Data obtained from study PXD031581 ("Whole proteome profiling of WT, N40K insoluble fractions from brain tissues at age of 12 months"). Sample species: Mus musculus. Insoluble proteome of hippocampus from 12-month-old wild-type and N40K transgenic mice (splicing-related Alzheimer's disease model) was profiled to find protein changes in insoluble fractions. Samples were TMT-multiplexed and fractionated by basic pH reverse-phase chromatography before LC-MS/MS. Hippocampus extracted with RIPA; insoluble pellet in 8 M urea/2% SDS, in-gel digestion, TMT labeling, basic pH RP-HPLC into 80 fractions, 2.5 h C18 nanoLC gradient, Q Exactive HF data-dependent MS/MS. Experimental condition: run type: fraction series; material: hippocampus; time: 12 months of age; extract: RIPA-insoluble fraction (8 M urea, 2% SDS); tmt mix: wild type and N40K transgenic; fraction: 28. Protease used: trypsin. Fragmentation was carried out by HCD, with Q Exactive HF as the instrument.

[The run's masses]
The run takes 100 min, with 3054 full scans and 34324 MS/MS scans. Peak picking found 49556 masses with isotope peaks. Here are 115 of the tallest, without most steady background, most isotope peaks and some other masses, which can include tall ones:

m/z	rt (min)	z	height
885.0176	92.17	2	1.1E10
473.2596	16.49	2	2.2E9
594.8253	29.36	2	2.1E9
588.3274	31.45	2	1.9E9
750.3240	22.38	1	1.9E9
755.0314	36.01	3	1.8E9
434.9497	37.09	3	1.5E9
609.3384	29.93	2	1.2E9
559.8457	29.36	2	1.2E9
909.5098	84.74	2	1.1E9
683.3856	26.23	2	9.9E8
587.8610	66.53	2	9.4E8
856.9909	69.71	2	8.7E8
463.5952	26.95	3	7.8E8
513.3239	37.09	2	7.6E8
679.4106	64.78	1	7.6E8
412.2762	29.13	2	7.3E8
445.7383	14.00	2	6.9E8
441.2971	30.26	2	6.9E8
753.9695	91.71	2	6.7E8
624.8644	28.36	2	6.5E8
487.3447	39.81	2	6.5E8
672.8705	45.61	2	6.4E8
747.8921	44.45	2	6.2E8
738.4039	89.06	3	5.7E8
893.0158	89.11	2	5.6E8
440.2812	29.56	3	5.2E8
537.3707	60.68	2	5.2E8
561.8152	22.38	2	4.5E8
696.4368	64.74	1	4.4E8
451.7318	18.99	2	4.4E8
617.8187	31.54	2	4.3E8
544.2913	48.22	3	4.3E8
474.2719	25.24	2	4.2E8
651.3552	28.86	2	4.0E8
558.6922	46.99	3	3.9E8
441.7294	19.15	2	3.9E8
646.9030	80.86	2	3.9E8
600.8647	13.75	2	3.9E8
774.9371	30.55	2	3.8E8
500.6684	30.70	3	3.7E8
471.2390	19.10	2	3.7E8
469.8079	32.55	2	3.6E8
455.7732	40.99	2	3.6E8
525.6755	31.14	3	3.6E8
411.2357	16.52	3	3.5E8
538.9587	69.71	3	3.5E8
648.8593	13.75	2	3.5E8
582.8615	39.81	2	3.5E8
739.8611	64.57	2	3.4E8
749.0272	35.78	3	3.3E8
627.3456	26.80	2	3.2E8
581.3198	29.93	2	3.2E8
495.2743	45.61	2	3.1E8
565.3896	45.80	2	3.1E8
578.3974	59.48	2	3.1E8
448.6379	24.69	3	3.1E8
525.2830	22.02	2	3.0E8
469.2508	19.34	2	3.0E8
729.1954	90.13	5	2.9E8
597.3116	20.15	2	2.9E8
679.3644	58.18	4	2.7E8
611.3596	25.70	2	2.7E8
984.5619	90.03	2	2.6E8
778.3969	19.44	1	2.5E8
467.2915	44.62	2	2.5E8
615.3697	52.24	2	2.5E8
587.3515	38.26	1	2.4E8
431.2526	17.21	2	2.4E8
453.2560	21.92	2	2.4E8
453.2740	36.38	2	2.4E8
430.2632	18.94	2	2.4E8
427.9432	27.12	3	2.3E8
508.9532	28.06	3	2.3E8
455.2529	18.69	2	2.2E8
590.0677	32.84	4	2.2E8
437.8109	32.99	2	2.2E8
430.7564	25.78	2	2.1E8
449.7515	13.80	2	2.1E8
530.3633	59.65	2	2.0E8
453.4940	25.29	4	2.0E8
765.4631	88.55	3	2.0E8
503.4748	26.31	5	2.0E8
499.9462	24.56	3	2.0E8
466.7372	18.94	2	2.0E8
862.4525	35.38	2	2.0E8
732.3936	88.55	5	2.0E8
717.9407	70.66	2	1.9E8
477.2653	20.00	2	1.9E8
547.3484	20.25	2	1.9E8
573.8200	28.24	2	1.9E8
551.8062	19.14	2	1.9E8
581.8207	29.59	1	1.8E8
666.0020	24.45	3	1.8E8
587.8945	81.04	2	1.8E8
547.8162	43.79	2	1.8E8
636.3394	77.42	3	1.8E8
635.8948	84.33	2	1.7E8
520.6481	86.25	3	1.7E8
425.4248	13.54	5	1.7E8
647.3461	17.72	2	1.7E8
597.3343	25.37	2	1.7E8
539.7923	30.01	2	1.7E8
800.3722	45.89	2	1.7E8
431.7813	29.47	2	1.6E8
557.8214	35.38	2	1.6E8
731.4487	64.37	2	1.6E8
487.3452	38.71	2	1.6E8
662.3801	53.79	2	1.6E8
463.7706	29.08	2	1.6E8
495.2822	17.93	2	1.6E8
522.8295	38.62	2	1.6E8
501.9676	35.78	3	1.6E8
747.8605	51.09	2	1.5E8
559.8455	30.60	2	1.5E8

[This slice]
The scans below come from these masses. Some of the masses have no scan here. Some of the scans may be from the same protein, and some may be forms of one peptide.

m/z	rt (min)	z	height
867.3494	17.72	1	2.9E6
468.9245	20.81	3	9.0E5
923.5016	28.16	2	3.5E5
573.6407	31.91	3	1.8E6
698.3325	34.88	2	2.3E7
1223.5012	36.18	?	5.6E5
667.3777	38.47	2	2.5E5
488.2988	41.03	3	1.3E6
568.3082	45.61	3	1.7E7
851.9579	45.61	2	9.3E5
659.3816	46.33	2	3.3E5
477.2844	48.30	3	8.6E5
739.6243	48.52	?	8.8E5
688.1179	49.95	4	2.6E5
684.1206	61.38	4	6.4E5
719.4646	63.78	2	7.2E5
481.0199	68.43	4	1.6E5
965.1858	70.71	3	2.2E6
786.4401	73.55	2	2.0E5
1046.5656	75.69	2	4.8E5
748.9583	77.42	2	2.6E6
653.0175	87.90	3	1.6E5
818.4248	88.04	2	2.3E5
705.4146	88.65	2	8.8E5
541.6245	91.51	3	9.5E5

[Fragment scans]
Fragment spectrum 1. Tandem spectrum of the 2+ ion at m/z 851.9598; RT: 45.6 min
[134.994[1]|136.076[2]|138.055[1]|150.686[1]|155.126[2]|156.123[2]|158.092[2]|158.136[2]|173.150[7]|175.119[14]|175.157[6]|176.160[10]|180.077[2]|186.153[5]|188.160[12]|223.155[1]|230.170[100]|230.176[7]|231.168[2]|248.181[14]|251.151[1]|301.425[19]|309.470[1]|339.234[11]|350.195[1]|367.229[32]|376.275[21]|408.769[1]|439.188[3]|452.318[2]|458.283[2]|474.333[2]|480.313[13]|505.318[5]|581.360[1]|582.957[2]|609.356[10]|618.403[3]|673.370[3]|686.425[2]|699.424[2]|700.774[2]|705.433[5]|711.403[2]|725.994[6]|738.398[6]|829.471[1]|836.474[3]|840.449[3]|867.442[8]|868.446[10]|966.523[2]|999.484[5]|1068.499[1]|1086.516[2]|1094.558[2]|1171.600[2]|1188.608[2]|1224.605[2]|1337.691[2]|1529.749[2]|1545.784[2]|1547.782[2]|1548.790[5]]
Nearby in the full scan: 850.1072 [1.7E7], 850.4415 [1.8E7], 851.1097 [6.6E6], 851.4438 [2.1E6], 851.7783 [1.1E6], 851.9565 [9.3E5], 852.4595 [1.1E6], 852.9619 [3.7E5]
Proposed sequence: [TMT6plex]-HLEEEMSLEK[TMT6plex] (near certain)
Source protein: Synaptojanin-1 (Synj1, Q8CHC4)
Peak identities: [(376.275, "y1"), (505.318, "y2"), (618.403, "y3"), (705.433, "y4"), (836.474, "y5"), (1094.558, "y7"), (367.229, "b1"), (480.313, "b2"), (609.356, "b3"), (738.398, "b4"), (867.442, "b5"), (339.234, "a1"), (452.318, "a2"), (581.360, "a3"), (230.170, "whole tag")]

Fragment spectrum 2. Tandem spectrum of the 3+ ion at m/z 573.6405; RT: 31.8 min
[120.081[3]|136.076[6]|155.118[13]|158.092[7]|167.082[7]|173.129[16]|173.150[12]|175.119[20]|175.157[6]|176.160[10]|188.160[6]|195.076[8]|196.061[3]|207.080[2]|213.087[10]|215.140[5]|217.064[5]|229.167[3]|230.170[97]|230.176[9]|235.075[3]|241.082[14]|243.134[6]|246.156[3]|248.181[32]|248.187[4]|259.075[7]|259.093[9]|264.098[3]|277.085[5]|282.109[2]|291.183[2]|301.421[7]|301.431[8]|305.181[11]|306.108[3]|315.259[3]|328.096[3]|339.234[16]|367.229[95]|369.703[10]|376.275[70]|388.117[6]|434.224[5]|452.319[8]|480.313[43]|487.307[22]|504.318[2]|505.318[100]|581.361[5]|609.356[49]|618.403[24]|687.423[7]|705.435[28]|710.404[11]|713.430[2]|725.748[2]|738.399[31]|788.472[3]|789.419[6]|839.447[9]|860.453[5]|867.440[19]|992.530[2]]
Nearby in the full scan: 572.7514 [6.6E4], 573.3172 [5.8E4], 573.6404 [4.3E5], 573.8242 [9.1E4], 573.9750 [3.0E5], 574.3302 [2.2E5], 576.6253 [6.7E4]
Compared with scan 1, the neutral mass is about 15.99 Da heavier. Shared peaks include that scan's b2, b3, b4, b5, y1, y2, y3 and y4.
Proposed sequence: [TMT6plex]-HLEEEM[Oxidation]SLEK[TMT6plex] (near certain)
Source protein: Synaptojanin-1 (Synj1, Q8CHC4)
Peak identities: [(376.275, "y1"), (505.318, "y2"), (618.403, "y3"), (705.435, "y4"), (367.229, "b1"), (480.313, "b2"), (609.356, "b3"), (305.181, "b3^2"), (738.399, "b4"), (369.703, "b4^2"), (867.440, "b5"), (434.224, "b5^2"), (487.307, "y2-18"), (687.423, "y4-18"), (788.472, "y5-64"), (339.234, "a1"), (452.319, "a2"), (581.361, "a3"), (710.404, "a4"), (839.447, "a5"), (207.080, "int M[Oxidation]S-28"), (215.140, "int LE-28"), (217.064, "int M[Oxidation]S-18"), (235.075, "int M[Oxidation]S"), (241.082, "int EE-18"), (243.134, "int LE"), (259.075, "int EM[Oxidation]-18"), (259.093, "int EE"), (277.085, "int EM[Oxidation]"), (230.170, "whole tag")]

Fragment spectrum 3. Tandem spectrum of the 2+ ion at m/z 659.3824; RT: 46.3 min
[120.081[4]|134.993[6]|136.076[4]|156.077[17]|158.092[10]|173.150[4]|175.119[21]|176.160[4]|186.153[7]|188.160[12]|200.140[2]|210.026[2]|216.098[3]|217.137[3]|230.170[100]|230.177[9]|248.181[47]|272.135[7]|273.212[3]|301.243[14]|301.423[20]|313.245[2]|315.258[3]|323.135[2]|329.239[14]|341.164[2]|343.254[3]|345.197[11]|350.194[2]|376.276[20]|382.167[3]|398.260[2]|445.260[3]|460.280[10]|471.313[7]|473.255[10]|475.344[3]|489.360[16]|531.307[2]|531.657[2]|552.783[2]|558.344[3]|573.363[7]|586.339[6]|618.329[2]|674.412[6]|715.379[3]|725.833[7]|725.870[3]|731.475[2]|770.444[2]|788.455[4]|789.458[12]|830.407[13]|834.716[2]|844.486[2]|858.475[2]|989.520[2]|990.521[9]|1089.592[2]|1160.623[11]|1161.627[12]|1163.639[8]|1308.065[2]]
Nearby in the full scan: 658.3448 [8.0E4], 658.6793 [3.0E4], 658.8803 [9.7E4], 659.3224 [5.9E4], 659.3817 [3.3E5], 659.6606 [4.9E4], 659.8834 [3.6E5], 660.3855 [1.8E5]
Proposed sequence: [TMT6plex]-VMLTNIQNR (near certain)
Source protein: Tetratricopeptide repeat protein 7B (Ttc7b, E9Q6P5)
Peak identities: [(175.119, "y1"), (858.475, "y7"), (989.520, "y8"), (329.239, "b1"), (460.280, "b2"), (573.363, "b3"), (674.412, "b4"), (788.455, "b5"), (158.092, "y1-17"), (272.135, "y2-17"), (770.444, "b5-18"), (301.243, "a1"), (230.170, "whole tag")]

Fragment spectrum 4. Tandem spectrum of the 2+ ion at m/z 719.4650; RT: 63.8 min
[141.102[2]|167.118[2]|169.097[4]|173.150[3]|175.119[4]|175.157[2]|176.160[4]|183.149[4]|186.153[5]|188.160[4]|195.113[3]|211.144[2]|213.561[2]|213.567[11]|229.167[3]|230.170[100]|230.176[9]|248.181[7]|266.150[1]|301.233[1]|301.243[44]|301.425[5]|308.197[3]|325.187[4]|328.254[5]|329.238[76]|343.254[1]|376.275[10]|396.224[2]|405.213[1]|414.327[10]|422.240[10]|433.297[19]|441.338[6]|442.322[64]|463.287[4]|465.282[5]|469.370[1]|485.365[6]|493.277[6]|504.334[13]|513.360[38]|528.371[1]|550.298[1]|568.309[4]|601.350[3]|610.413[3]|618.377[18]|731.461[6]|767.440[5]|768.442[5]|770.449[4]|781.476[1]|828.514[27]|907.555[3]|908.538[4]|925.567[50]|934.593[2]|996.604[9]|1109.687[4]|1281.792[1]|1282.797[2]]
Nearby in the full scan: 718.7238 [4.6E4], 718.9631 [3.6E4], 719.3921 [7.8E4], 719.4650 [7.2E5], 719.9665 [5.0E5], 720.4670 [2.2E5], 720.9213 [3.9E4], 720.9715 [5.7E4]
Proposed sequence: [TMT6plex]-VIAPPLNAGK[TMT6plex] (near certain)
Source protein: Vacuolar protein sorting-associated protein 8 homolog (Vps8, Q0P5W1)
Peak identities: [(376.275, "y1"), (433.297, "y2"), (504.334, "y3"), (618.377, "y4"), (731.461, "y5"), (828.514, "y6"), (925.567, "y7"), (463.287, "y7^2"), (996.604, "y8"), (1109.687, "y9"), (329.238, "b1"), (442.322, "b2"), (513.360, "b3"), (610.413, "b4"), (934.593, "b7"), (601.350, "y4-17"), (908.538, "y7-17"), (301.243, "a1"), (414.327, "a2"), (485.365, "a3"), (141.102, "int AP-28"), (167.118, "int PP-28"), (169.097, "int AP"), (183.149, "int PL-28"), (195.113, "int PP"), (211.144, "int PL"), (266.150, "int APP"), (308.197, "int PPL"), (325.187, "int PLN"), (396.224, "int PLNA"), (422.240, "int PPLN"), (493.277, "int PPLNA"), (550.298, "int PPLNAG"), (230.170, "whole tag")]

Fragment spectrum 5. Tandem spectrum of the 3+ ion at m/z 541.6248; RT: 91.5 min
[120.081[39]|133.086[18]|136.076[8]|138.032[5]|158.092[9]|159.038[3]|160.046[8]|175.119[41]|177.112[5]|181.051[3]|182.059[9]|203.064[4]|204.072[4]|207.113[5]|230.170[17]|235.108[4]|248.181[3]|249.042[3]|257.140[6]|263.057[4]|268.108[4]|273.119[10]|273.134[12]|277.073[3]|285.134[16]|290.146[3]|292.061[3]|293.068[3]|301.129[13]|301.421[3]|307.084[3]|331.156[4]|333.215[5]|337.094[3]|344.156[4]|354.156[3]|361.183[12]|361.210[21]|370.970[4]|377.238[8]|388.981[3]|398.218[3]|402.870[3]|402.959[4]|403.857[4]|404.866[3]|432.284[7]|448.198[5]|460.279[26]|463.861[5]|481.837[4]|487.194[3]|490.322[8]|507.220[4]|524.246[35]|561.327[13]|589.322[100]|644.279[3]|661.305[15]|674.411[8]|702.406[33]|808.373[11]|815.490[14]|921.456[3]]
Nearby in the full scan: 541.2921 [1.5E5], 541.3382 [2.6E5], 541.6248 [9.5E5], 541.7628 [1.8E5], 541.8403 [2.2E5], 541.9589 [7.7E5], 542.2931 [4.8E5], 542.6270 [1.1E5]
Proposed sequence: [TMT6plex]-MVEILFHYADR (near certain)
Source protein: Vacuolar protein sorting-associated protein 8 homolog (Vps8, Q0P5W1)
Peak identities: [(175.119, "y1"), (290.146, "y2"), (361.183, "y3"), (524.246, "y4"), (661.305, "y5"), (331.156, "y5^2"), (808.373, "y6"), (921.456, "y7"), (361.210, "b1"), (460.279, "b2"), (589.322, "b3"), (702.406, "b4"), (815.490, "b5"), (158.092, "y1-17"), (273.119, "y2-17"), (344.156, "y3-17"), (507.220, "y4-17"), (644.279, "y5-17"), (333.215, "a1"), (432.284, "a2"), (561.327, "a3"), (674.411, "a4"), (207.113, "int YA-28"), (235.108, "int YA"), (257.140, "int FH-28"), (273.134, "int HY-28"), (285.134, "int FH"), (301.129, "int HY"), (398.218, "int LFH"), (448.198, "int FHY"), (487.194, "int HYAD"), (120.081, "imm F"), (136.076, "imm Y"), (230.170, "whole tag")]

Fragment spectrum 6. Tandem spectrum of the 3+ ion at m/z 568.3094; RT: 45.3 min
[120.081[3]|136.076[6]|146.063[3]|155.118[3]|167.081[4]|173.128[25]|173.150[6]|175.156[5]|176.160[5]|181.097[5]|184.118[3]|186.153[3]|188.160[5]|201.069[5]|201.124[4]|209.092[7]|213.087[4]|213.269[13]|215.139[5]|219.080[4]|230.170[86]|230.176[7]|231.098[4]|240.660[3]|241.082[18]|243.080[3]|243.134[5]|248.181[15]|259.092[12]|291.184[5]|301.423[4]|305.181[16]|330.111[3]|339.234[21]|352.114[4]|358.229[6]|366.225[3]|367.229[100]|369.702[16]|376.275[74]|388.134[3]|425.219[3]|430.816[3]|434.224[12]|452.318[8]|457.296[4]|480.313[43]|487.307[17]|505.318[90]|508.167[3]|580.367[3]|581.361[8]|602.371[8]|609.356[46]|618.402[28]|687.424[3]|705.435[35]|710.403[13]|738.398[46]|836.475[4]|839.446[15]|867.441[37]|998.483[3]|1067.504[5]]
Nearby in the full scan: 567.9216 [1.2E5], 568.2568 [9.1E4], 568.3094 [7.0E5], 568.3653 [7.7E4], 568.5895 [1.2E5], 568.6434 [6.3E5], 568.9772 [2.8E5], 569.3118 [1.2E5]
The same neutral mass as scan 1, in a different charge state and at about the same time. Shared peaks include that scan's b3, b4, b5, y1, y2, y3, y4 and y5.
Proposed sequence: [TMT6plex]-HLEEEMSLEK[TMT6plex] (near certain)
Source protein: Synaptojanin-1 (Synj1, Q8CHC4)
Peak identities: [(376.275, "y1"), (505.318, "y2"), (618.402, "y3"), (705.435, "y4"), (836.475, "y5"), (367.229, "b1"), (184.118, "b1^2"), (480.313, "b2"), (240.660, "b2^2"), (609.356, "b3"), (305.181, "b3^2"), (738.398, "b4"), (369.702, "b4^2"), (867.441, "b5"), (434.224, "b5^2"), (998.483, "b6"), (487.307, "y2-18"), (687.424, "y4-18"), (425.219, "b5-18^2"), (1067.504, "b7-18"), (339.234, "a1"), (452.318, "a2"), (581.361, "a3"), (710.403, "a4"), (839.446, "a5"), (173.128, "int SL-28"), (201.069, "int MS-18"), (201.124, "int SL"), (215.139, "int LE-28"), (219.080, "int MS"), (231.098, "int EE-28"), (241.082, "int EE-18"), (243.134, "int LE"), (259.092, "int EE"), (388.134, "int EEE"), (230.170, "whole tag")]

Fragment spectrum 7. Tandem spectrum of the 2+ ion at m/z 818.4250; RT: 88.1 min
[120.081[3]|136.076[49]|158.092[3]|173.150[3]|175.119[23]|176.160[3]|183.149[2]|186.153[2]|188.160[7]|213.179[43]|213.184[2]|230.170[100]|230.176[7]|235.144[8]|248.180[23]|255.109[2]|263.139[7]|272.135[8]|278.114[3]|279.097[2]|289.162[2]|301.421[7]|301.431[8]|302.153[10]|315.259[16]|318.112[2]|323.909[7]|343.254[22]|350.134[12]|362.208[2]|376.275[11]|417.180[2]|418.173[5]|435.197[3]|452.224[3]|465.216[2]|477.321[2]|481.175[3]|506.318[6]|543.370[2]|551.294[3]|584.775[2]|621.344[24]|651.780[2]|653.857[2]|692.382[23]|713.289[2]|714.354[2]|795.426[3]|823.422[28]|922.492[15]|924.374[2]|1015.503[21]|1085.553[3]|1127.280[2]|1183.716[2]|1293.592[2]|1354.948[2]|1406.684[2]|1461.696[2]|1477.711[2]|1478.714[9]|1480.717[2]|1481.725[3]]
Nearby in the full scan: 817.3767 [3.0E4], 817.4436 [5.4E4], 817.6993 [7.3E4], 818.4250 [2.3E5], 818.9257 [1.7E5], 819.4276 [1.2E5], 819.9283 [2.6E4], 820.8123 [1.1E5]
Proposed sequence: [TMT6plex]-LYDAMVYVYNR (near certain)
Source protein: Vacuolar protein sorting-associated protein 8 homolog (Vps8, Q0P5W1)
Peak identities: [(175.119, "y1"), (289.162, "y2"), (452.224, "y3"), (551.294, "y4"), (714.354, "y5"), (1015.503, "y8"), (1293.592, "y10"), (343.254, "b1"), (506.318, "b2"), (621.344, "b3"), (692.382, "b4"), (823.422, "b5"), (922.492, "b6"), (1085.553, "b7"), (158.092, "y1-17"), (272.135, "y2-17"), (435.197, "y3-17"), (315.259, "a1"), (795.426, "a5"), (235.144, "int VY-28"), (263.139, "int VY"), (278.114, "int YN"), (279.097, "int YD"), (302.153, "int AMV"), (318.112, "int DAM"), (350.134, "int YDA"), (362.208, "int VYV"), (417.180, "int DAMV"), (465.216, "int AMVY"), (481.175, "int YDAM"), (136.076, "imm Y"), (230.170, "whole tag")]

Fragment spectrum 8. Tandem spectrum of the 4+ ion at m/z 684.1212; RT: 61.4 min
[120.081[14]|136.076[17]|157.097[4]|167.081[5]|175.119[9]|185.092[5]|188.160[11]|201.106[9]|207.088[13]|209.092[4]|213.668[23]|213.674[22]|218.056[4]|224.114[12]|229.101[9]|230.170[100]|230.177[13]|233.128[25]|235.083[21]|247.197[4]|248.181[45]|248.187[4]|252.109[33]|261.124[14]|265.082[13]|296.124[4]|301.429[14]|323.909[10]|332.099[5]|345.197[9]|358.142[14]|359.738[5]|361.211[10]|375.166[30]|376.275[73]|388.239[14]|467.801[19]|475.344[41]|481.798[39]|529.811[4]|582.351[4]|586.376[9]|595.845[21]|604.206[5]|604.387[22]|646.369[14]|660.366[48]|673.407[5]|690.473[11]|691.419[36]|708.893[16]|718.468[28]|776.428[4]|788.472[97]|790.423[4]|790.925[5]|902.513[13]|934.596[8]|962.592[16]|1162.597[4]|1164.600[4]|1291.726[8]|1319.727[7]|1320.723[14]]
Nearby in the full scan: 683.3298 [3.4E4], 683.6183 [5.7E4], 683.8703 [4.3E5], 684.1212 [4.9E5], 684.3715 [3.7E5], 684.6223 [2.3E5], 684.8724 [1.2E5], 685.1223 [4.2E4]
Proposed sequence: [TMT6plex]-MK[TMT6plex]PFPMEPYNHNPSEVK[TMT6plex] as its M+1 isotope (near certain)
Source protein: Nonsense-mediated mRNA decay factor SMG7 (Smg7, Q5RJH6)
Peak identities: [(376.275, "y1"), (475.344, "y2"), (604.387, "y3"), (691.419, "y4"), (788.472, "y5"), (902.513, "y6"), (361.211, "b1"), (718.468, "b2"), (359.738, "b2^2"), (962.592, "b4"), (481.798, "b4^2"), (595.845, "b6^2"), (1319.727, "b7"), (660.366, "b7^2"), (708.893, "b8^2"), (790.423, "b9^2"), (586.376, "y3-18"), (673.407, "y4-18"), (690.473, "a2"), (934.596, "a4"), (1291.726, "a7"), (157.097, "int PS-28"), (167.081, "int PS-18"), (185.092, "int PS"), (201.106, "int PM-28"), (224.114, "int NH-28"), (229.101, "int PM"), (233.128, "int PY-28"), (252.109, "int NH"), (261.124, "int PY"), (358.142, "int PME"), (375.166, "int PYN"), (120.081, "imm F"), (136.076, "imm Y"), (230.170, "whole tag"), (790.925, "b9^2 13C"), (1320.723, "b7 13C")]

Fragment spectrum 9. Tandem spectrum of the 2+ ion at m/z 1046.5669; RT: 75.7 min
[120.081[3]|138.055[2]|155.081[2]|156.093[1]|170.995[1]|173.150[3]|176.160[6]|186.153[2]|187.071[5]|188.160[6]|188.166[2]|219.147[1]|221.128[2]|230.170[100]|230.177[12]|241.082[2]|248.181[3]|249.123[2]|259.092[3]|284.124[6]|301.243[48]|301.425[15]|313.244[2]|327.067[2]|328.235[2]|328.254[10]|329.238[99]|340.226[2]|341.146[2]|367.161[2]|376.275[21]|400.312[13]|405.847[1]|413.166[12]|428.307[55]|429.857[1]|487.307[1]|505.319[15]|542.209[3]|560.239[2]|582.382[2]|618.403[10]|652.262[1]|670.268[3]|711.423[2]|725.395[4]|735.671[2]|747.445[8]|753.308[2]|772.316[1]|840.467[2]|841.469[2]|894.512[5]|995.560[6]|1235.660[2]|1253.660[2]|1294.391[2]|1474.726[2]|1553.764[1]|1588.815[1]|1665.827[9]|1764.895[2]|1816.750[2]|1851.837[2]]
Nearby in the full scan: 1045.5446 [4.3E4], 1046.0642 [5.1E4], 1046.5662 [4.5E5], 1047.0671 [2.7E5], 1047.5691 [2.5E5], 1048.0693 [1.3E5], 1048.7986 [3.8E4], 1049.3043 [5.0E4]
Proposed sequence: [TMT6plex]-VVPGEEEQTFEIEK[TMT6plex] (near certain)
Source protein: Tissue-type plasminogen activator (Plat, P11214)
Peak identities: [(376.275, "y1"), (505.319, "y2"), (618.403, "y3"), (747.445, "y4"), (894.512, "y5"), (995.560, "y6"), (329.238, "b1"), (428.307, "b2"), (582.382, "b4"), (711.423, "b5"), (840.467, "b6"), (1474.726, "b11"), (487.307, "y2-18"), (301.243, "a1"), (400.312, "a2"), (155.081, "int PG"), (187.071, "int GE"), (221.128, "int TF-28"), (241.082, "int EE-18"), (249.123, "int TF"), (259.092, "int EE"), (284.124, "int PGE"), (413.166, "int PGEE"), (542.209, "int PGEEE"), (670.268, "int PGEEEQ"), (120.081, "imm F"), (230.170, "whole tag")]

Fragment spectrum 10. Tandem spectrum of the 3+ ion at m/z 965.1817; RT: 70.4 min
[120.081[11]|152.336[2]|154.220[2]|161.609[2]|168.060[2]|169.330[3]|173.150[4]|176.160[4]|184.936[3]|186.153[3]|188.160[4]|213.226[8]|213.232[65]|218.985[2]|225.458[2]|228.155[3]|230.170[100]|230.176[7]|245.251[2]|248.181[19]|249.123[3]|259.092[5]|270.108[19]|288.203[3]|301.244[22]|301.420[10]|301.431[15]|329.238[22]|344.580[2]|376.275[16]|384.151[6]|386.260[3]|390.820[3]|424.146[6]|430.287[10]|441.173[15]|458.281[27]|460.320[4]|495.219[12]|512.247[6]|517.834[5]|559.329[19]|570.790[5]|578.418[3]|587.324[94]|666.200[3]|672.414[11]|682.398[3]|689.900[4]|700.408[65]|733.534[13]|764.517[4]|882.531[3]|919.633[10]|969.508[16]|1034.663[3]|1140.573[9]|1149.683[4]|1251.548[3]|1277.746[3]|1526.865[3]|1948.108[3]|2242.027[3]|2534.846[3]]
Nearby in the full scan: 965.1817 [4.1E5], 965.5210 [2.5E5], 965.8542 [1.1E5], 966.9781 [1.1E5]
Proposed sequence: [TMT6plex]-VEELPGDNGVEFTQDDSVK[TMT6plex]K[TMT6plex] (near certain)
Source protein: F-box only protein 2 (Fbxo2, Q80UW2)
Peak identities: [(376.275, "y1"), (733.534, "y2"), (919.633, "y4"), (460.320, "y4^2"), (1034.663, "y5"), (517.834, "y5^2"), (1149.683, "y6"), (1277.746, "y7"), (689.900, "y8^2"), (329.238, "b1"), (458.281, "b2"), (587.324, "b3"), (700.408, "b4"), (969.508, "b7"), (1140.573, "b9"), (682.398, "b4-18"), (301.244, "a1"), (430.287, "a2"), (559.329, "a3"), (672.414, "a4"), (249.123, "int FT"), (259.092, "int EE"), (270.108, "int PGD"), (384.151, "int PGDN"), (441.173, "int PGDNG"), (120.081, "imm F"), (230.170, "whole tag")]

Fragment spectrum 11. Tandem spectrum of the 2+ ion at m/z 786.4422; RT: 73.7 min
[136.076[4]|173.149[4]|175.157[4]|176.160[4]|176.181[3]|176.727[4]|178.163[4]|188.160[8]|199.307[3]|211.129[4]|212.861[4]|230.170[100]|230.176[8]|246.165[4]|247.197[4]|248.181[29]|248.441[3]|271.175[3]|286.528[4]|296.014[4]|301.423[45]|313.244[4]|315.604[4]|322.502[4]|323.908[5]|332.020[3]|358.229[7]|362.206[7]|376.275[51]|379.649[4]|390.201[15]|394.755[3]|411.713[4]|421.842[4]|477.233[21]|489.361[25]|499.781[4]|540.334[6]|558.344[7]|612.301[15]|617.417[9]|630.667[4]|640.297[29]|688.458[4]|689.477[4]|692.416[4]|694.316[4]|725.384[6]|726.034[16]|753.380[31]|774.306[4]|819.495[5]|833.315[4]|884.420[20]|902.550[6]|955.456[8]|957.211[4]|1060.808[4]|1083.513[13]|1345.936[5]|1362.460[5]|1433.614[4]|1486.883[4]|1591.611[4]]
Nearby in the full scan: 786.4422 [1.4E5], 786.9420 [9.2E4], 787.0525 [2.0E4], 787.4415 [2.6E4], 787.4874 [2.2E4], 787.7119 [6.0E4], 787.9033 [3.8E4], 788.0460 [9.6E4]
Proposed sequence: [TMT6plex]-C[Carbamidomethyl]SYLMAQLK[TMT6plex] (near certain)
Source protein: Trafficking protein particle complex subunit 11 (Trappc11, B2RXC1)
Peak identities: [(376.275, "y1"), (489.361, "y2"), (617.417, "y3"), (688.458, "y4"), (819.495, "y5"), (390.201, "b1"), (477.233, "b2"), (640.297, "b3"), (753.380, "b4"), (884.420, "b5"), (955.456, "b6"), (1083.513, "b7"), (362.206, "a1"), (612.301, "a3"), (725.384, "a4"), (136.076, "imm Y"), (230.170, "whole tag")]

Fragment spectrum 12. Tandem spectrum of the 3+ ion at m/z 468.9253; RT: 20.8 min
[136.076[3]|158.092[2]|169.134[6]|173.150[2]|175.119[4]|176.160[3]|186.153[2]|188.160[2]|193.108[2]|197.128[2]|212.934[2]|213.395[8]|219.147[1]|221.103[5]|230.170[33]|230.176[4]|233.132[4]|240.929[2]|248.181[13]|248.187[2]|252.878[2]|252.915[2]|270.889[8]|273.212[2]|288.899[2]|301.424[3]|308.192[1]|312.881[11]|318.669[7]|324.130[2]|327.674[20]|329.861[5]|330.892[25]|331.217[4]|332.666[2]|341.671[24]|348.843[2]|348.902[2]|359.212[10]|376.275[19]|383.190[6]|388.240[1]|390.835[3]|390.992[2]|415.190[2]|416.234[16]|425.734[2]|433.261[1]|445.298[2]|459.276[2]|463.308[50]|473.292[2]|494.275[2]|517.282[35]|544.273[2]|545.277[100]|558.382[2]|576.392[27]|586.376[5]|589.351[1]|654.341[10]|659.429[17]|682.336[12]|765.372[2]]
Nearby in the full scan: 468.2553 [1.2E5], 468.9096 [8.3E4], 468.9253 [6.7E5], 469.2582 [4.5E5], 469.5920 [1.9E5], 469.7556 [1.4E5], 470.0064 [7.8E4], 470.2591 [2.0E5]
Proposed sequence: [TMT6plex]-EGEHM[Oxidation]LSK[TMT6plex] (near certain)
Source protein: Synaptojanin-1 (Synj1, Q8CHC4)
Peak identities: [(376.275, "y1"), (463.308, "y2"), (576.392, "y3"), (359.212, "b1"), (416.234, "b2"), (545.277, "b3"), (682.336, "b4"), (341.671, "b4^2"), (415.190, "b5^2"), (445.298, "y2-18"), (558.382, "y3-18"), (659.429, "y4-64"), (332.666, "b4-18^2"), (765.372, "b5-64"), (331.217, "a1"), (388.240, "a2"), (517.282, "a3"), (654.341, "a4"), (324.130, "int GEH"), (230.170, "whole tag")]

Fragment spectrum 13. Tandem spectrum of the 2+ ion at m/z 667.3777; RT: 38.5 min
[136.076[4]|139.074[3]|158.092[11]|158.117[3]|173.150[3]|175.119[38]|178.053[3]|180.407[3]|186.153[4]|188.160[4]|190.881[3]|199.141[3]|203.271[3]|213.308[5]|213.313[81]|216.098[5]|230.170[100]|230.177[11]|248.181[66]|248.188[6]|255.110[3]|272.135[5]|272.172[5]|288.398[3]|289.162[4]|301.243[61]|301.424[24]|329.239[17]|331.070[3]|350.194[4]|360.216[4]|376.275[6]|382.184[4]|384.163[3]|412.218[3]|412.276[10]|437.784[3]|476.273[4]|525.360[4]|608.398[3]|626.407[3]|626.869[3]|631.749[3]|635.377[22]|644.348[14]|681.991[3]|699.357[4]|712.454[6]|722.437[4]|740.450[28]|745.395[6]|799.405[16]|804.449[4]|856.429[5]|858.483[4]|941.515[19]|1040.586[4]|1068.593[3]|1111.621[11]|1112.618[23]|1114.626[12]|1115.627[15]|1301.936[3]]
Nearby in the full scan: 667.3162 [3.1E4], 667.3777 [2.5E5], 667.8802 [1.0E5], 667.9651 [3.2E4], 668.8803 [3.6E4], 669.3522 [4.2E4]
Against scan 3, the neutral mass is about 15.99 Da heavier. The peaks in common include that scan's b1, y1 and y7. Moved by the same mass: scan 3's b2 to 476.273, b5 to 804.449.
Proposed sequence: [TMT6plex]-VM[Oxidation]LTNIQNR (near certain)
Source protein: Tetratricopeptide repeat protein 7B (Ttc7b, E9Q6P5)
Peak identities: [(175.119, "y1"), (289.162, "y2"), (644.348, "y5"), (745.395, "y6"), (858.483, "y7"), (329.239, "b1"), (476.273, "b2"), (804.449, "b5"), (158.092, "y1-17"), (272.135, "y2-17"), (941.515, "y8-64"), (412.276, "b2-64"), (525.360, "b3-64"), (626.407, "b4-64"), (740.450, "b5-64"), (301.243, "a1"), (635.377, "p-64^2"), (230.170, "whole tag")]

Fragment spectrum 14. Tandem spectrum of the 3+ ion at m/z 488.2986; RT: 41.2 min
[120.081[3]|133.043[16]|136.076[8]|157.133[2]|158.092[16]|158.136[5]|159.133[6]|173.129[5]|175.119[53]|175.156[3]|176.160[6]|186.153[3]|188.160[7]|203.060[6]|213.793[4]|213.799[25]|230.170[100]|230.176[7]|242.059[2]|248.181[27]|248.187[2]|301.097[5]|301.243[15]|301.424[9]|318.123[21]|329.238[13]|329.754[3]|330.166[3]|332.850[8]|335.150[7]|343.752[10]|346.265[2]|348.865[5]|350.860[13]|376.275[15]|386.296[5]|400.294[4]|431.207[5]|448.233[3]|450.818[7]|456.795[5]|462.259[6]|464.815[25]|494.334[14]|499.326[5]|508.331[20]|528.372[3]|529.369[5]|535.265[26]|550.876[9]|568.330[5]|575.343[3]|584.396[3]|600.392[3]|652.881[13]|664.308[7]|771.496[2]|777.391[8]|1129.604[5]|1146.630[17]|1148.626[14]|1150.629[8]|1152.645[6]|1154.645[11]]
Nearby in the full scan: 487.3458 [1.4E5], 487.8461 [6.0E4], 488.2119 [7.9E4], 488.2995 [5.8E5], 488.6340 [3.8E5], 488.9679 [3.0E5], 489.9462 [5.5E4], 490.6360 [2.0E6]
Proposed sequence: [TMT6plex]-VK[TMT6plex]LESLC[Carbamidomethyl]R (near certain)
Source protein: Tetratricopeptide repeat protein 7B (Ttc7b, E9Q6P5)
Peak identities: [(175.119, "y1"), (335.150, "y2"), (448.233, "y3"), (535.265, "y4"), (664.308, "y5"), (777.391, "y6"), (329.238, "b1"), (343.752, "b2^2"), (400.294, "b3^2"), (464.815, "b4^2"), (508.331, "b5^2"), (158.092, "y1-17"), (318.123, "y2-17"), (431.207, "y3-17"), (499.326, "b5-18^2"), (301.243, "a1"), (330.166, "int LES"), (600.392, "int K[TMT6plex]LE"), (133.043, "imm C(cam)"), (230.170, "whole tag")]

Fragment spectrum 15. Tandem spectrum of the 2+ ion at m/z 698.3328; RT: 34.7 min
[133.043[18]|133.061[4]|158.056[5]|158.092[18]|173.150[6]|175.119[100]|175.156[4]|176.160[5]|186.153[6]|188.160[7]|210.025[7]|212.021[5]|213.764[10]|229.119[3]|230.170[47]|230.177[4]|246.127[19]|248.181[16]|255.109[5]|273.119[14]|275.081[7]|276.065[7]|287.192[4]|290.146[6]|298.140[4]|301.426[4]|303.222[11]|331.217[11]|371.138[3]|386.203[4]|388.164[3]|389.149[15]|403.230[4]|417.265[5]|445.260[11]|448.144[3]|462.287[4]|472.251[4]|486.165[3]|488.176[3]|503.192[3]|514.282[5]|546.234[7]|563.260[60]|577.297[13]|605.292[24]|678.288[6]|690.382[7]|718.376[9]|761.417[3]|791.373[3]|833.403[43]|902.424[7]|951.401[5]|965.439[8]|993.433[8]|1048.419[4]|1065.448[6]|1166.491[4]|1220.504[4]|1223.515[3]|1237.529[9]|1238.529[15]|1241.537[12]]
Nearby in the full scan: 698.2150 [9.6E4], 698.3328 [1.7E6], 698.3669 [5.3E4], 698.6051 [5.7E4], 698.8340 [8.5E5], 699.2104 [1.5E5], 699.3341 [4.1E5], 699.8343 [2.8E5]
Proposed sequence: [TMT6plex]-TNC[Carbamidomethyl]LDC[Carbamidomethyl]LDR (near certain)
Source protein: Synaptojanin-1 (Synj1, Q8CHC4)
Peak identities: [(175.119, "y1"), (290.146, "y2"), (403.230, "y3"), (563.260, "y4"), (678.288, "y5"), (791.373, "y6"), (951.401, "y7"), (1065.448, "y8"), (331.217, "b1"), (445.260, "b2"), (605.292, "b3"), (718.376, "b4"), (833.403, "b5"), (993.433, "b6"), (158.092, "y1-17"), (273.119, "y2-17"), (386.203, "y3-17"), (546.234, "y4-17"), (1048.419, "y8-17"), (303.222, "a1"), (417.265, "a2"), (577.297, "a3"), (690.382, "a4"), (965.439, "a6"), (229.119, "int LD"), (275.081, "int NC[Carbamidomethyl]"), (276.065, "int DC[Carbamidomethyl]"), (388.164, "int NC[Carbamidomethyl]L"), (389.149, "int C[Carbamidomethyl]LD"), (503.192, "int NC[Carbamidomethyl]LD"), (133.043, "imm C(cam)"), (230.170, "whole tag")]

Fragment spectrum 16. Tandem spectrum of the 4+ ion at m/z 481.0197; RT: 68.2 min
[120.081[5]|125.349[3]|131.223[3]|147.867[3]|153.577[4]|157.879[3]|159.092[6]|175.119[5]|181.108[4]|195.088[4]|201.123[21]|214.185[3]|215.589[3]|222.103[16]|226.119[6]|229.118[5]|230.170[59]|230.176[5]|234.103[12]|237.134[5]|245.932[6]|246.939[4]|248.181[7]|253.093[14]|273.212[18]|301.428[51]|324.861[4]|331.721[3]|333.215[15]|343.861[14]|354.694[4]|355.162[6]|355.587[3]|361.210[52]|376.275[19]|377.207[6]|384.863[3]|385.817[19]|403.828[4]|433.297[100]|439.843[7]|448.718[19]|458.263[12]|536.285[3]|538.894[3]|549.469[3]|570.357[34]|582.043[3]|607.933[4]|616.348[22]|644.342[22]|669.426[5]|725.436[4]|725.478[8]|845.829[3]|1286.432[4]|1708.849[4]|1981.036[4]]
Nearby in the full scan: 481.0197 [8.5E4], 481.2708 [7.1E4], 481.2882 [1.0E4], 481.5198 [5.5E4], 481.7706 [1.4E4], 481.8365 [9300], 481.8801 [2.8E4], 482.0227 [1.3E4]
Proposed sequence: [TMT6plex]-MPWHDIGSVVHGK[TMT6plex] (near certain)
Source protein: Phospholipase D1 (Pld1, Q9Z280)
Peak identities: [(376.275, "y1"), (433.297, "y2"), (570.357, "y3"), (669.426, "y4"), (361.210, "b1"), (458.263, "b2"), (644.342, "b3"), (448.718, "b5^2"), (333.215, "a1"), (616.348, "a3"), (195.088, "int HG"), (201.123, "int DI-28"), (229.118, "int DI"), (237.134, "int VH"), (253.093, "int HD"), (159.092, "imm W"), (230.170, "whole tag")]

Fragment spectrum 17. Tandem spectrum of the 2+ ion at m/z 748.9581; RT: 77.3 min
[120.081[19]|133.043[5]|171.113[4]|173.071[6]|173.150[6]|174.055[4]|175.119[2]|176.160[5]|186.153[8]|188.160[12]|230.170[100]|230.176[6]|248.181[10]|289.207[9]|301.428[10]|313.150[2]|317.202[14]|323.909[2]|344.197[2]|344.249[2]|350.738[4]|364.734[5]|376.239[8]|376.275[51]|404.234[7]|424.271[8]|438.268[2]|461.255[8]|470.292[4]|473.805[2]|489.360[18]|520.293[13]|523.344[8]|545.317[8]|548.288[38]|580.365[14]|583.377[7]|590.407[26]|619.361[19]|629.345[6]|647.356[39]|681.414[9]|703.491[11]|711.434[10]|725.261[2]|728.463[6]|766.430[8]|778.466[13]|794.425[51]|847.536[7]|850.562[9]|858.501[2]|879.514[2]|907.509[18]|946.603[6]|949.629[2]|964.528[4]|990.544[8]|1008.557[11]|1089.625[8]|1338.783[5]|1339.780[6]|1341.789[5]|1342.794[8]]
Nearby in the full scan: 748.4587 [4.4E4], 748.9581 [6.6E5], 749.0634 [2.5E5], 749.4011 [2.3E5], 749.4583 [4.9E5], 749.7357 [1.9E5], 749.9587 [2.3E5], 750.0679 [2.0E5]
Proposed sequence: [TMT6plex]-SSGSVFITLK[TMT6plex] (near certain)
Source protein: Signal recognition particle 14 kDa protein (Srp14, P16254)
Peak identities: [(376.275, "y1"), (489.360, "y2"), (590.407, "y3"), (703.491, "y4"), (850.562, "y5"), (949.629, "y6"), (317.202, "b1"), (404.234, "b2"), (461.255, "b3"), (548.288, "b4"), (647.356, "b5"), (794.425, "b6"), (907.509, "b7"), (1008.557, "b8"), (629.345, "b5-18"), (990.544, "b8-18"), (289.207, "a1"), (376.239, "a2"), (520.293, "a4"), (619.361, "a5"), (766.430, "a6"), (879.514, "a7"), (120.081, "imm F"), (230.170, "whole tag")]

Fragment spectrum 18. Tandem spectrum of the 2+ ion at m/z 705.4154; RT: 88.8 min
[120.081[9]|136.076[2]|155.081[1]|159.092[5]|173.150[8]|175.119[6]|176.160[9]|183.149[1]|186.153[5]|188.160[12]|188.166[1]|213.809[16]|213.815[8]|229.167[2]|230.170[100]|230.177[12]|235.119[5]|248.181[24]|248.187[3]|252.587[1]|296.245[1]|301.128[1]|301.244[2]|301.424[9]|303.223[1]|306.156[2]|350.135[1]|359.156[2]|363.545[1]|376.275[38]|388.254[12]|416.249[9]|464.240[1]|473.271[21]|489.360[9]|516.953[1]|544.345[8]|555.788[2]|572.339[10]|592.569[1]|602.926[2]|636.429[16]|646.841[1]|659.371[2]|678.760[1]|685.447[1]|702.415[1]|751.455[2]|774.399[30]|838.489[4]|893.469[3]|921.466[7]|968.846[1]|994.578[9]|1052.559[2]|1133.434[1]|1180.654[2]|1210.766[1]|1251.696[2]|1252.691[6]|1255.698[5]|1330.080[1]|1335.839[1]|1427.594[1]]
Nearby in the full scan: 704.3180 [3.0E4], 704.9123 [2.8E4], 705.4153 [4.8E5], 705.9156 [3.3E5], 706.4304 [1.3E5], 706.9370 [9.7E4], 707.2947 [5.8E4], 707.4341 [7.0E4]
Proposed sequence: [TMT6plex]-WGVSDFIK[TMT6plex] (near certain)
Source protein: Nonsense-mediated mRNA decay factor SMG7 (Smg7, Q5RJH6)
Peak identities: [(376.275, "y1"), (489.360, "y2"), (636.429, "y3"), (751.455, "y4"), (838.489, "y5"), (994.578, "y7"), (416.249, "b1"), (473.271, "b2"), (572.339, "b3"), (659.371, "b4"), (774.399, "b5"), (921.466, "b6"), (388.254, "a1"), (544.345, "a3"), (893.469, "a6"), (350.135, "int SDF"), (359.156, "int GVSD"), (120.081, "imm F"), (159.092, "imm W"), (230.170, "whole tag")]

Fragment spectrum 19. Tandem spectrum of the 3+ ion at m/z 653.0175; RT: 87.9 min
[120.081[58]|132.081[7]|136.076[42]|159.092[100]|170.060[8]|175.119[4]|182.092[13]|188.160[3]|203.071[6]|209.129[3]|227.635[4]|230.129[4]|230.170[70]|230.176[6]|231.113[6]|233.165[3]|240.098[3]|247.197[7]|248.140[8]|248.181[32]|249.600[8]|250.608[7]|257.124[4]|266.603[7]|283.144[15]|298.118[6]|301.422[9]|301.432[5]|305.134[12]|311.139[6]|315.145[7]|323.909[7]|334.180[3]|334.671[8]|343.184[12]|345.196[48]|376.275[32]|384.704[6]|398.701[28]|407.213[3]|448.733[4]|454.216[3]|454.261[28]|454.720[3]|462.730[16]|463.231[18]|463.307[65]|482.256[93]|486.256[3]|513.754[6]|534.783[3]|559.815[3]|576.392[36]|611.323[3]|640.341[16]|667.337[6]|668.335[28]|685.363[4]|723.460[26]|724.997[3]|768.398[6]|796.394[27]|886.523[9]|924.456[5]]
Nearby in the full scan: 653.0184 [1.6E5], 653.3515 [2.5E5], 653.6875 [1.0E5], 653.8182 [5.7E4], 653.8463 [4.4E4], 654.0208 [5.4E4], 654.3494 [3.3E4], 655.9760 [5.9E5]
Proposed sequence: [TMT6plex]-DHWQQFYFLSK[TMT6plex] (near certain)
Source protein: F-box only protein 2 (Fbxo2, Q80UW2)
Peak identities: [(376.275, "y1"), (463.307, "y2"), (576.392, "y3"), (723.460, "y4"), (886.523, "y5"), (345.196, "b1"), (482.256, "b2"), (668.335, "b3"), (334.671, "b3^2"), (796.394, "b4"), (398.701, "b4^2"), (924.456, "b5"), (462.730, "b5^2"), (454.216, "b5-17^2"), (454.261, "a2"), (640.341, "a3"), (768.398, "a4"), (257.124, "int QQ"), (283.144, "int FY-28"), (311.139, "int FY"), (315.145, "int WQ"), (120.081, "imm F"), (136.076, "imm Y"), (159.092, "imm W"), (230.170, "whole tag"), (454.720, "b5-17^2 13C"), (463.231, "b5^2 13C")]

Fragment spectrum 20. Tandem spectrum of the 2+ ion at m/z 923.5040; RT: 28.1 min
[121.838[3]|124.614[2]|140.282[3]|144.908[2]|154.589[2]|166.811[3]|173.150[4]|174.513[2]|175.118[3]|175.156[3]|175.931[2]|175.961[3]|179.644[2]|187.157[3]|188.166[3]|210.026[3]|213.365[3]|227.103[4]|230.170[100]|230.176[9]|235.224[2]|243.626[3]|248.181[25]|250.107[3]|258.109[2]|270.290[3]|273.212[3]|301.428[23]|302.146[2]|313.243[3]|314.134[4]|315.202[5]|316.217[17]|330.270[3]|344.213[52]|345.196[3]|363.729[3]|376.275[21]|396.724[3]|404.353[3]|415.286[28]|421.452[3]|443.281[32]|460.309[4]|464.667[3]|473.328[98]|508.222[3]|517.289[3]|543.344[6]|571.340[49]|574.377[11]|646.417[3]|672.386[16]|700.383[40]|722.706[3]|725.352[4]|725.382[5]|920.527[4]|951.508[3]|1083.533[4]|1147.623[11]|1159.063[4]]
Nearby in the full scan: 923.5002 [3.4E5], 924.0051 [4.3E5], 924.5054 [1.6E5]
Proposed sequence: [TMT6plex]-NVQEPESSTATPK[TMT6plex] (near certain)
Source protein: Kinesin-like protein KIF26B (Kif26b, Q7TNC6)
Peak identities: [(376.275, "y1"), (473.328, "y2"), (574.377, "y3"), (920.527, "y7"), (344.213, "b1"), (443.281, "b2"), (571.340, "b3"), (700.383, "b4"), (316.217, "a1"), (415.286, "a2"), (543.344, "a3"), (672.386, "a4"), (227.103, "int EP"), (258.109, "int QE"), (314.134, "int PES"), (230.170, "whole tag")]

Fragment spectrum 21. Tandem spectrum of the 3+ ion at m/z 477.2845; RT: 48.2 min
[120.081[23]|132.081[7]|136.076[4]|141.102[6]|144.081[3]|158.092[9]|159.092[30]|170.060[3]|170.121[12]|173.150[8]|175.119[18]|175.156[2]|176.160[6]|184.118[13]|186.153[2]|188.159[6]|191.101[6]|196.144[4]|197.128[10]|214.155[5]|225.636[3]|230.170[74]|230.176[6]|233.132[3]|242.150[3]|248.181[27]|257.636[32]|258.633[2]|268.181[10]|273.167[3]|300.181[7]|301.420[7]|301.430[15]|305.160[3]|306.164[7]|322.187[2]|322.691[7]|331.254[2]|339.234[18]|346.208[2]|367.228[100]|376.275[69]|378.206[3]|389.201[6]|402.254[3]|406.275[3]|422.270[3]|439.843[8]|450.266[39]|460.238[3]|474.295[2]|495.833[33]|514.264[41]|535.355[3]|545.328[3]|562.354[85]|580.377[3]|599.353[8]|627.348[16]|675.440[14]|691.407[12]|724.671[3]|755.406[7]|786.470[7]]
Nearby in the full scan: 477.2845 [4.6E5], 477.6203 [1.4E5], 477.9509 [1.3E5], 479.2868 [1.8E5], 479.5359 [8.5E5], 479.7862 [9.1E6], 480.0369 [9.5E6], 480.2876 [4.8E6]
Proposed sequence: [TMT6plex]-HM[Oxidation]LQIWK[TMT6plex] (near certain)
Source protein: Tetratricopeptide repeat protein 7B (Ttc7b, E9Q6P5)
Peak identities: [(376.275, "y1"), (562.354, "y2"), (675.440, "y3"), (402.254, "y4^2"), (367.228, "b1"), (184.118, "b1^2"), (514.264, "b2"), (257.636, "b2^2"), (627.348, "b3"), (755.406, "b4"), (378.206, "b4^2"), (545.328, "y2-17"), (273.167, "y2-17^2"), (786.470, "y4-17"), (450.266, "b2-64"), (691.407, "b4-64"), (339.234, "a1"), (599.353, "a3"), (214.155, "int LQ-28"), (242.150, "int LQ"), (159.092, "imm W"), (230.170, "whole tag")]

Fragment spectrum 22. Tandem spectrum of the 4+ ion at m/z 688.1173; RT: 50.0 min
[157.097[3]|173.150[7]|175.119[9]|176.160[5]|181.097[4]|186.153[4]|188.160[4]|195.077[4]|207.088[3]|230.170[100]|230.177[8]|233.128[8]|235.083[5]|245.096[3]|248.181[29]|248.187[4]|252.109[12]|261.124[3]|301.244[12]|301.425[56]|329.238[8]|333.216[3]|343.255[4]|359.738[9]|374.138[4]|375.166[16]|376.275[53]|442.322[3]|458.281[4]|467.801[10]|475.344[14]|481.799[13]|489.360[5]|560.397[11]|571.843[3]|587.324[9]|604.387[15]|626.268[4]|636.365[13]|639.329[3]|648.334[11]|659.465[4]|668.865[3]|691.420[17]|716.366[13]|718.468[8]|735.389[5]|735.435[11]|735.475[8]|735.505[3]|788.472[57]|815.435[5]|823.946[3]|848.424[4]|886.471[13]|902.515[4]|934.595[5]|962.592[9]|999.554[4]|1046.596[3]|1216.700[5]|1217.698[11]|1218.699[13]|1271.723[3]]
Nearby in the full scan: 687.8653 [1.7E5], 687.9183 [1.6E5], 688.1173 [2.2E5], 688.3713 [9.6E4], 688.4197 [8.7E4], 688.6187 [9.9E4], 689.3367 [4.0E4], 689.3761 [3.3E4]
Proposed sequence: [TMT6plex]-MK[TMT6plex]PFPM[Oxidation]EPYNHNPSEVK[TMT6plex] as its M+1 isotope (toss-up) or [TMT6plex]-MK[TMT6plex]PFP[Oxidation]MEPYNHNPSEVK[TMT6plex] as its M+1 isotope (long shot) or [TMT6plex]-MK[TMT6plex]PFPMEP[Oxidation]YNHNPSEVK[TMT6plex] as its M+1 isotope (long shot)
Localization is not certain.
Source protein: Nonsense-mediated mRNA decay factor SMG7 (Smg7, Q5RJH6)
Peak identities under the best match: [(376.275, "y1"), (475.344, "y2"), (604.387, "y3"), (691.420, "y4"), (788.472, "y5"), (902.515, "y6"), (718.468, "b2"), (359.738, "b2^2"), (962.592, "b4"), (481.799, "b4^2"), (1271.723, "b7-64"), (333.216, "a1"), (934.595, "a4"), (374.138, "int PM[Oxidation]E"), (375.166, "int PYN"), (626.268, "int PYNHN"), (230.170, "whole tag")]

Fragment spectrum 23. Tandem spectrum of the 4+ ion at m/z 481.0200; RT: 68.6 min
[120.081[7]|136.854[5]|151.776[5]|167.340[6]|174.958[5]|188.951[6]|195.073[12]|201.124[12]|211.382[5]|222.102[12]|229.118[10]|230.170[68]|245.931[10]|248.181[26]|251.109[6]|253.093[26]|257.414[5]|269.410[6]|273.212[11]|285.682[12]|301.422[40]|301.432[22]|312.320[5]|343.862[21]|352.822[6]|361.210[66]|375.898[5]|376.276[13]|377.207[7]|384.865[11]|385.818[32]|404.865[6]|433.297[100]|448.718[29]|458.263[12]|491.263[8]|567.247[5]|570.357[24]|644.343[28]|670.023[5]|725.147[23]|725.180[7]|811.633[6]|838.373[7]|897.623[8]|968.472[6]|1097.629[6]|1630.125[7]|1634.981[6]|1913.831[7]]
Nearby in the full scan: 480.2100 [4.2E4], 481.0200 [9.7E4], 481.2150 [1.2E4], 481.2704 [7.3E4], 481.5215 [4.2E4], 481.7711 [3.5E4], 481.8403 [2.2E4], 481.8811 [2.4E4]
Same precursor as scan 16 and at about the same time. Recurring here: scan 16's b1, b2, b3, b5^2, y1, y2 and y3.
Proposed sequence: [TMT6plex]-MPWHDIGSVVHGK[TMT6plex] (near certain)
Source protein: Phospholipase D1 (Pld1, Q9Z280)
Peak identities: [(376.276, "y1"), (433.297, "y2"), (570.357, "y3"), (285.682, "y3^2"), (361.210, "b1"), (458.263, "b2"), (644.343, "b3"), (448.718, "b5^2"), (230.170, "whole tag")]

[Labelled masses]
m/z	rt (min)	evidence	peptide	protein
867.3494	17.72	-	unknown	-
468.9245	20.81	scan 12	[TMT6plex]-EGEHM[Oxidation]LSK[TMT6plex]	Synj1
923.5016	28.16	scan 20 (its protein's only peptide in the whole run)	[TMT6plex]-NVQEPESSTATPK[TMT6plex]	Kif26b (rests on one peptide)
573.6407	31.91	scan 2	[TMT6plex]-HLEEEM[Oxidation]SLEK[TMT6plex]	Synj1
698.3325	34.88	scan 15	[TMT6plex]-TNC[Carbamidomethyl]LDC[Carbamidomethyl]LDR	Synj1
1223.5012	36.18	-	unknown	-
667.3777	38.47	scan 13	[TMT6plex]-VM[Oxidation]LTNIQNR	Ttc7b
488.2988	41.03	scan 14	[TMT6plex]-VK[TMT6plex]LESLC[Carbamidomethyl]R	Ttc7b
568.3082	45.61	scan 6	[TMT6plex]-HLEEEMSLEK[TMT6plex]	Synj1
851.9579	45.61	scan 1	[TMT6plex]-HLEEEMSLEK[TMT6plex]	Synj1
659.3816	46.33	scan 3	[TMT6plex]-VMLTNIQNR	Ttc7b
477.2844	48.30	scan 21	[TMT6plex]-HM[Oxidation]LQIWK[TMT6plex]	Ttc7b
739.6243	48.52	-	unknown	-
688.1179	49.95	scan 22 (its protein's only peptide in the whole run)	[TMT6plex]-MK[TMT6plex]PFPM[Oxidation]EPYNHNPSEVK[TMT6plex] as its M+1 isotope (site uncertain)	Smg7 (rests on one peptide)
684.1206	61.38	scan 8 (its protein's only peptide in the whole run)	[TMT6plex]-MK[TMT6plex]PFPMEPYNHNPSEVK[TMT6plex] as its M+1 isotope	Smg7 (rests on one peptide)
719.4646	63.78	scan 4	[TMT6plex]-VIAPPLNAGK[TMT6plex]	Vps8
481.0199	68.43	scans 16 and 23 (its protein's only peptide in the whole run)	[TMT6plex]-MPWHDIGSVVHGK[TMT6plex]	Pld1 (rests on one peptide)
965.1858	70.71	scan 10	[TMT6plex]-VEELPGDNGVEFTQDDSVK[TMT6plex]K[TMT6plex]	Fbxo2
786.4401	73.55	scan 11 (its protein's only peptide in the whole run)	[TMT6plex]-C[Carbamidomethyl]SYLMAQLK[TMT6plex]	Trappc11 (rests on one peptide)
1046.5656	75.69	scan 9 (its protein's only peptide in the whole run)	[TMT6plex]-VVPGEEEQTFEIEK[TMT6plex]	Plat (rests on one peptide)
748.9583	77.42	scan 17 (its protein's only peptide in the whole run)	[TMT6plex]-SSGSVFITLK[TMT6plex]	Srp14 (rests on one peptide)
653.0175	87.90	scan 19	[TMT6plex]-DHWQQFYFLSK[TMT6plex]	Fbxo2
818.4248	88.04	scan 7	[TMT6plex]-LYDAMVYVYNR	Vps8
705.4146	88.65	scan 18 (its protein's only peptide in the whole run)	[TMT6plex]-WGVSDFIK[TMT6plex]	Smg7 (rests on one peptide)
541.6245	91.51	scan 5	[TMT6plex]-MVEILFHYADR	Vps8

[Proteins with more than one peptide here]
- Scans 1, 2, 6, 12 and 15: 3 peptides of Synaptojanin-1 (Synj1, Q8CHC4). These scans cover residues 306-313, 381-389 and 976-985 of its 1574 residues.
- Scans 3, 13, 14 and 21: 3 peptides of Tetratricopeptide repeat protein 7B (Ttc7b, E9Q6P5). These scans cover residues 193-201, 590-597 and 608-614 of its 843 residues.
- Scans 4, 5 and 7: 3 peptides of Vacuolar protein sorting-associated protein 8 homolog (Vps8, Q0P5W1). These scans cover residues 547-557, 676-686 and 701-710 of its 1427 residues.
- Scans 8, 18 and 22: 2 peptides of Nonsense-mediated mRNA decay factor SMG7 (Smg7, Q5RJH6). These scans cover residues 244-251 and 800-816 of its 1138 residues.
- Scans 10 and 19: 2 peptides of F-box only protein 2 (Fbxo2, Q80UW2). These scans cover residues 112-122 and 152-171 of its 297 residues.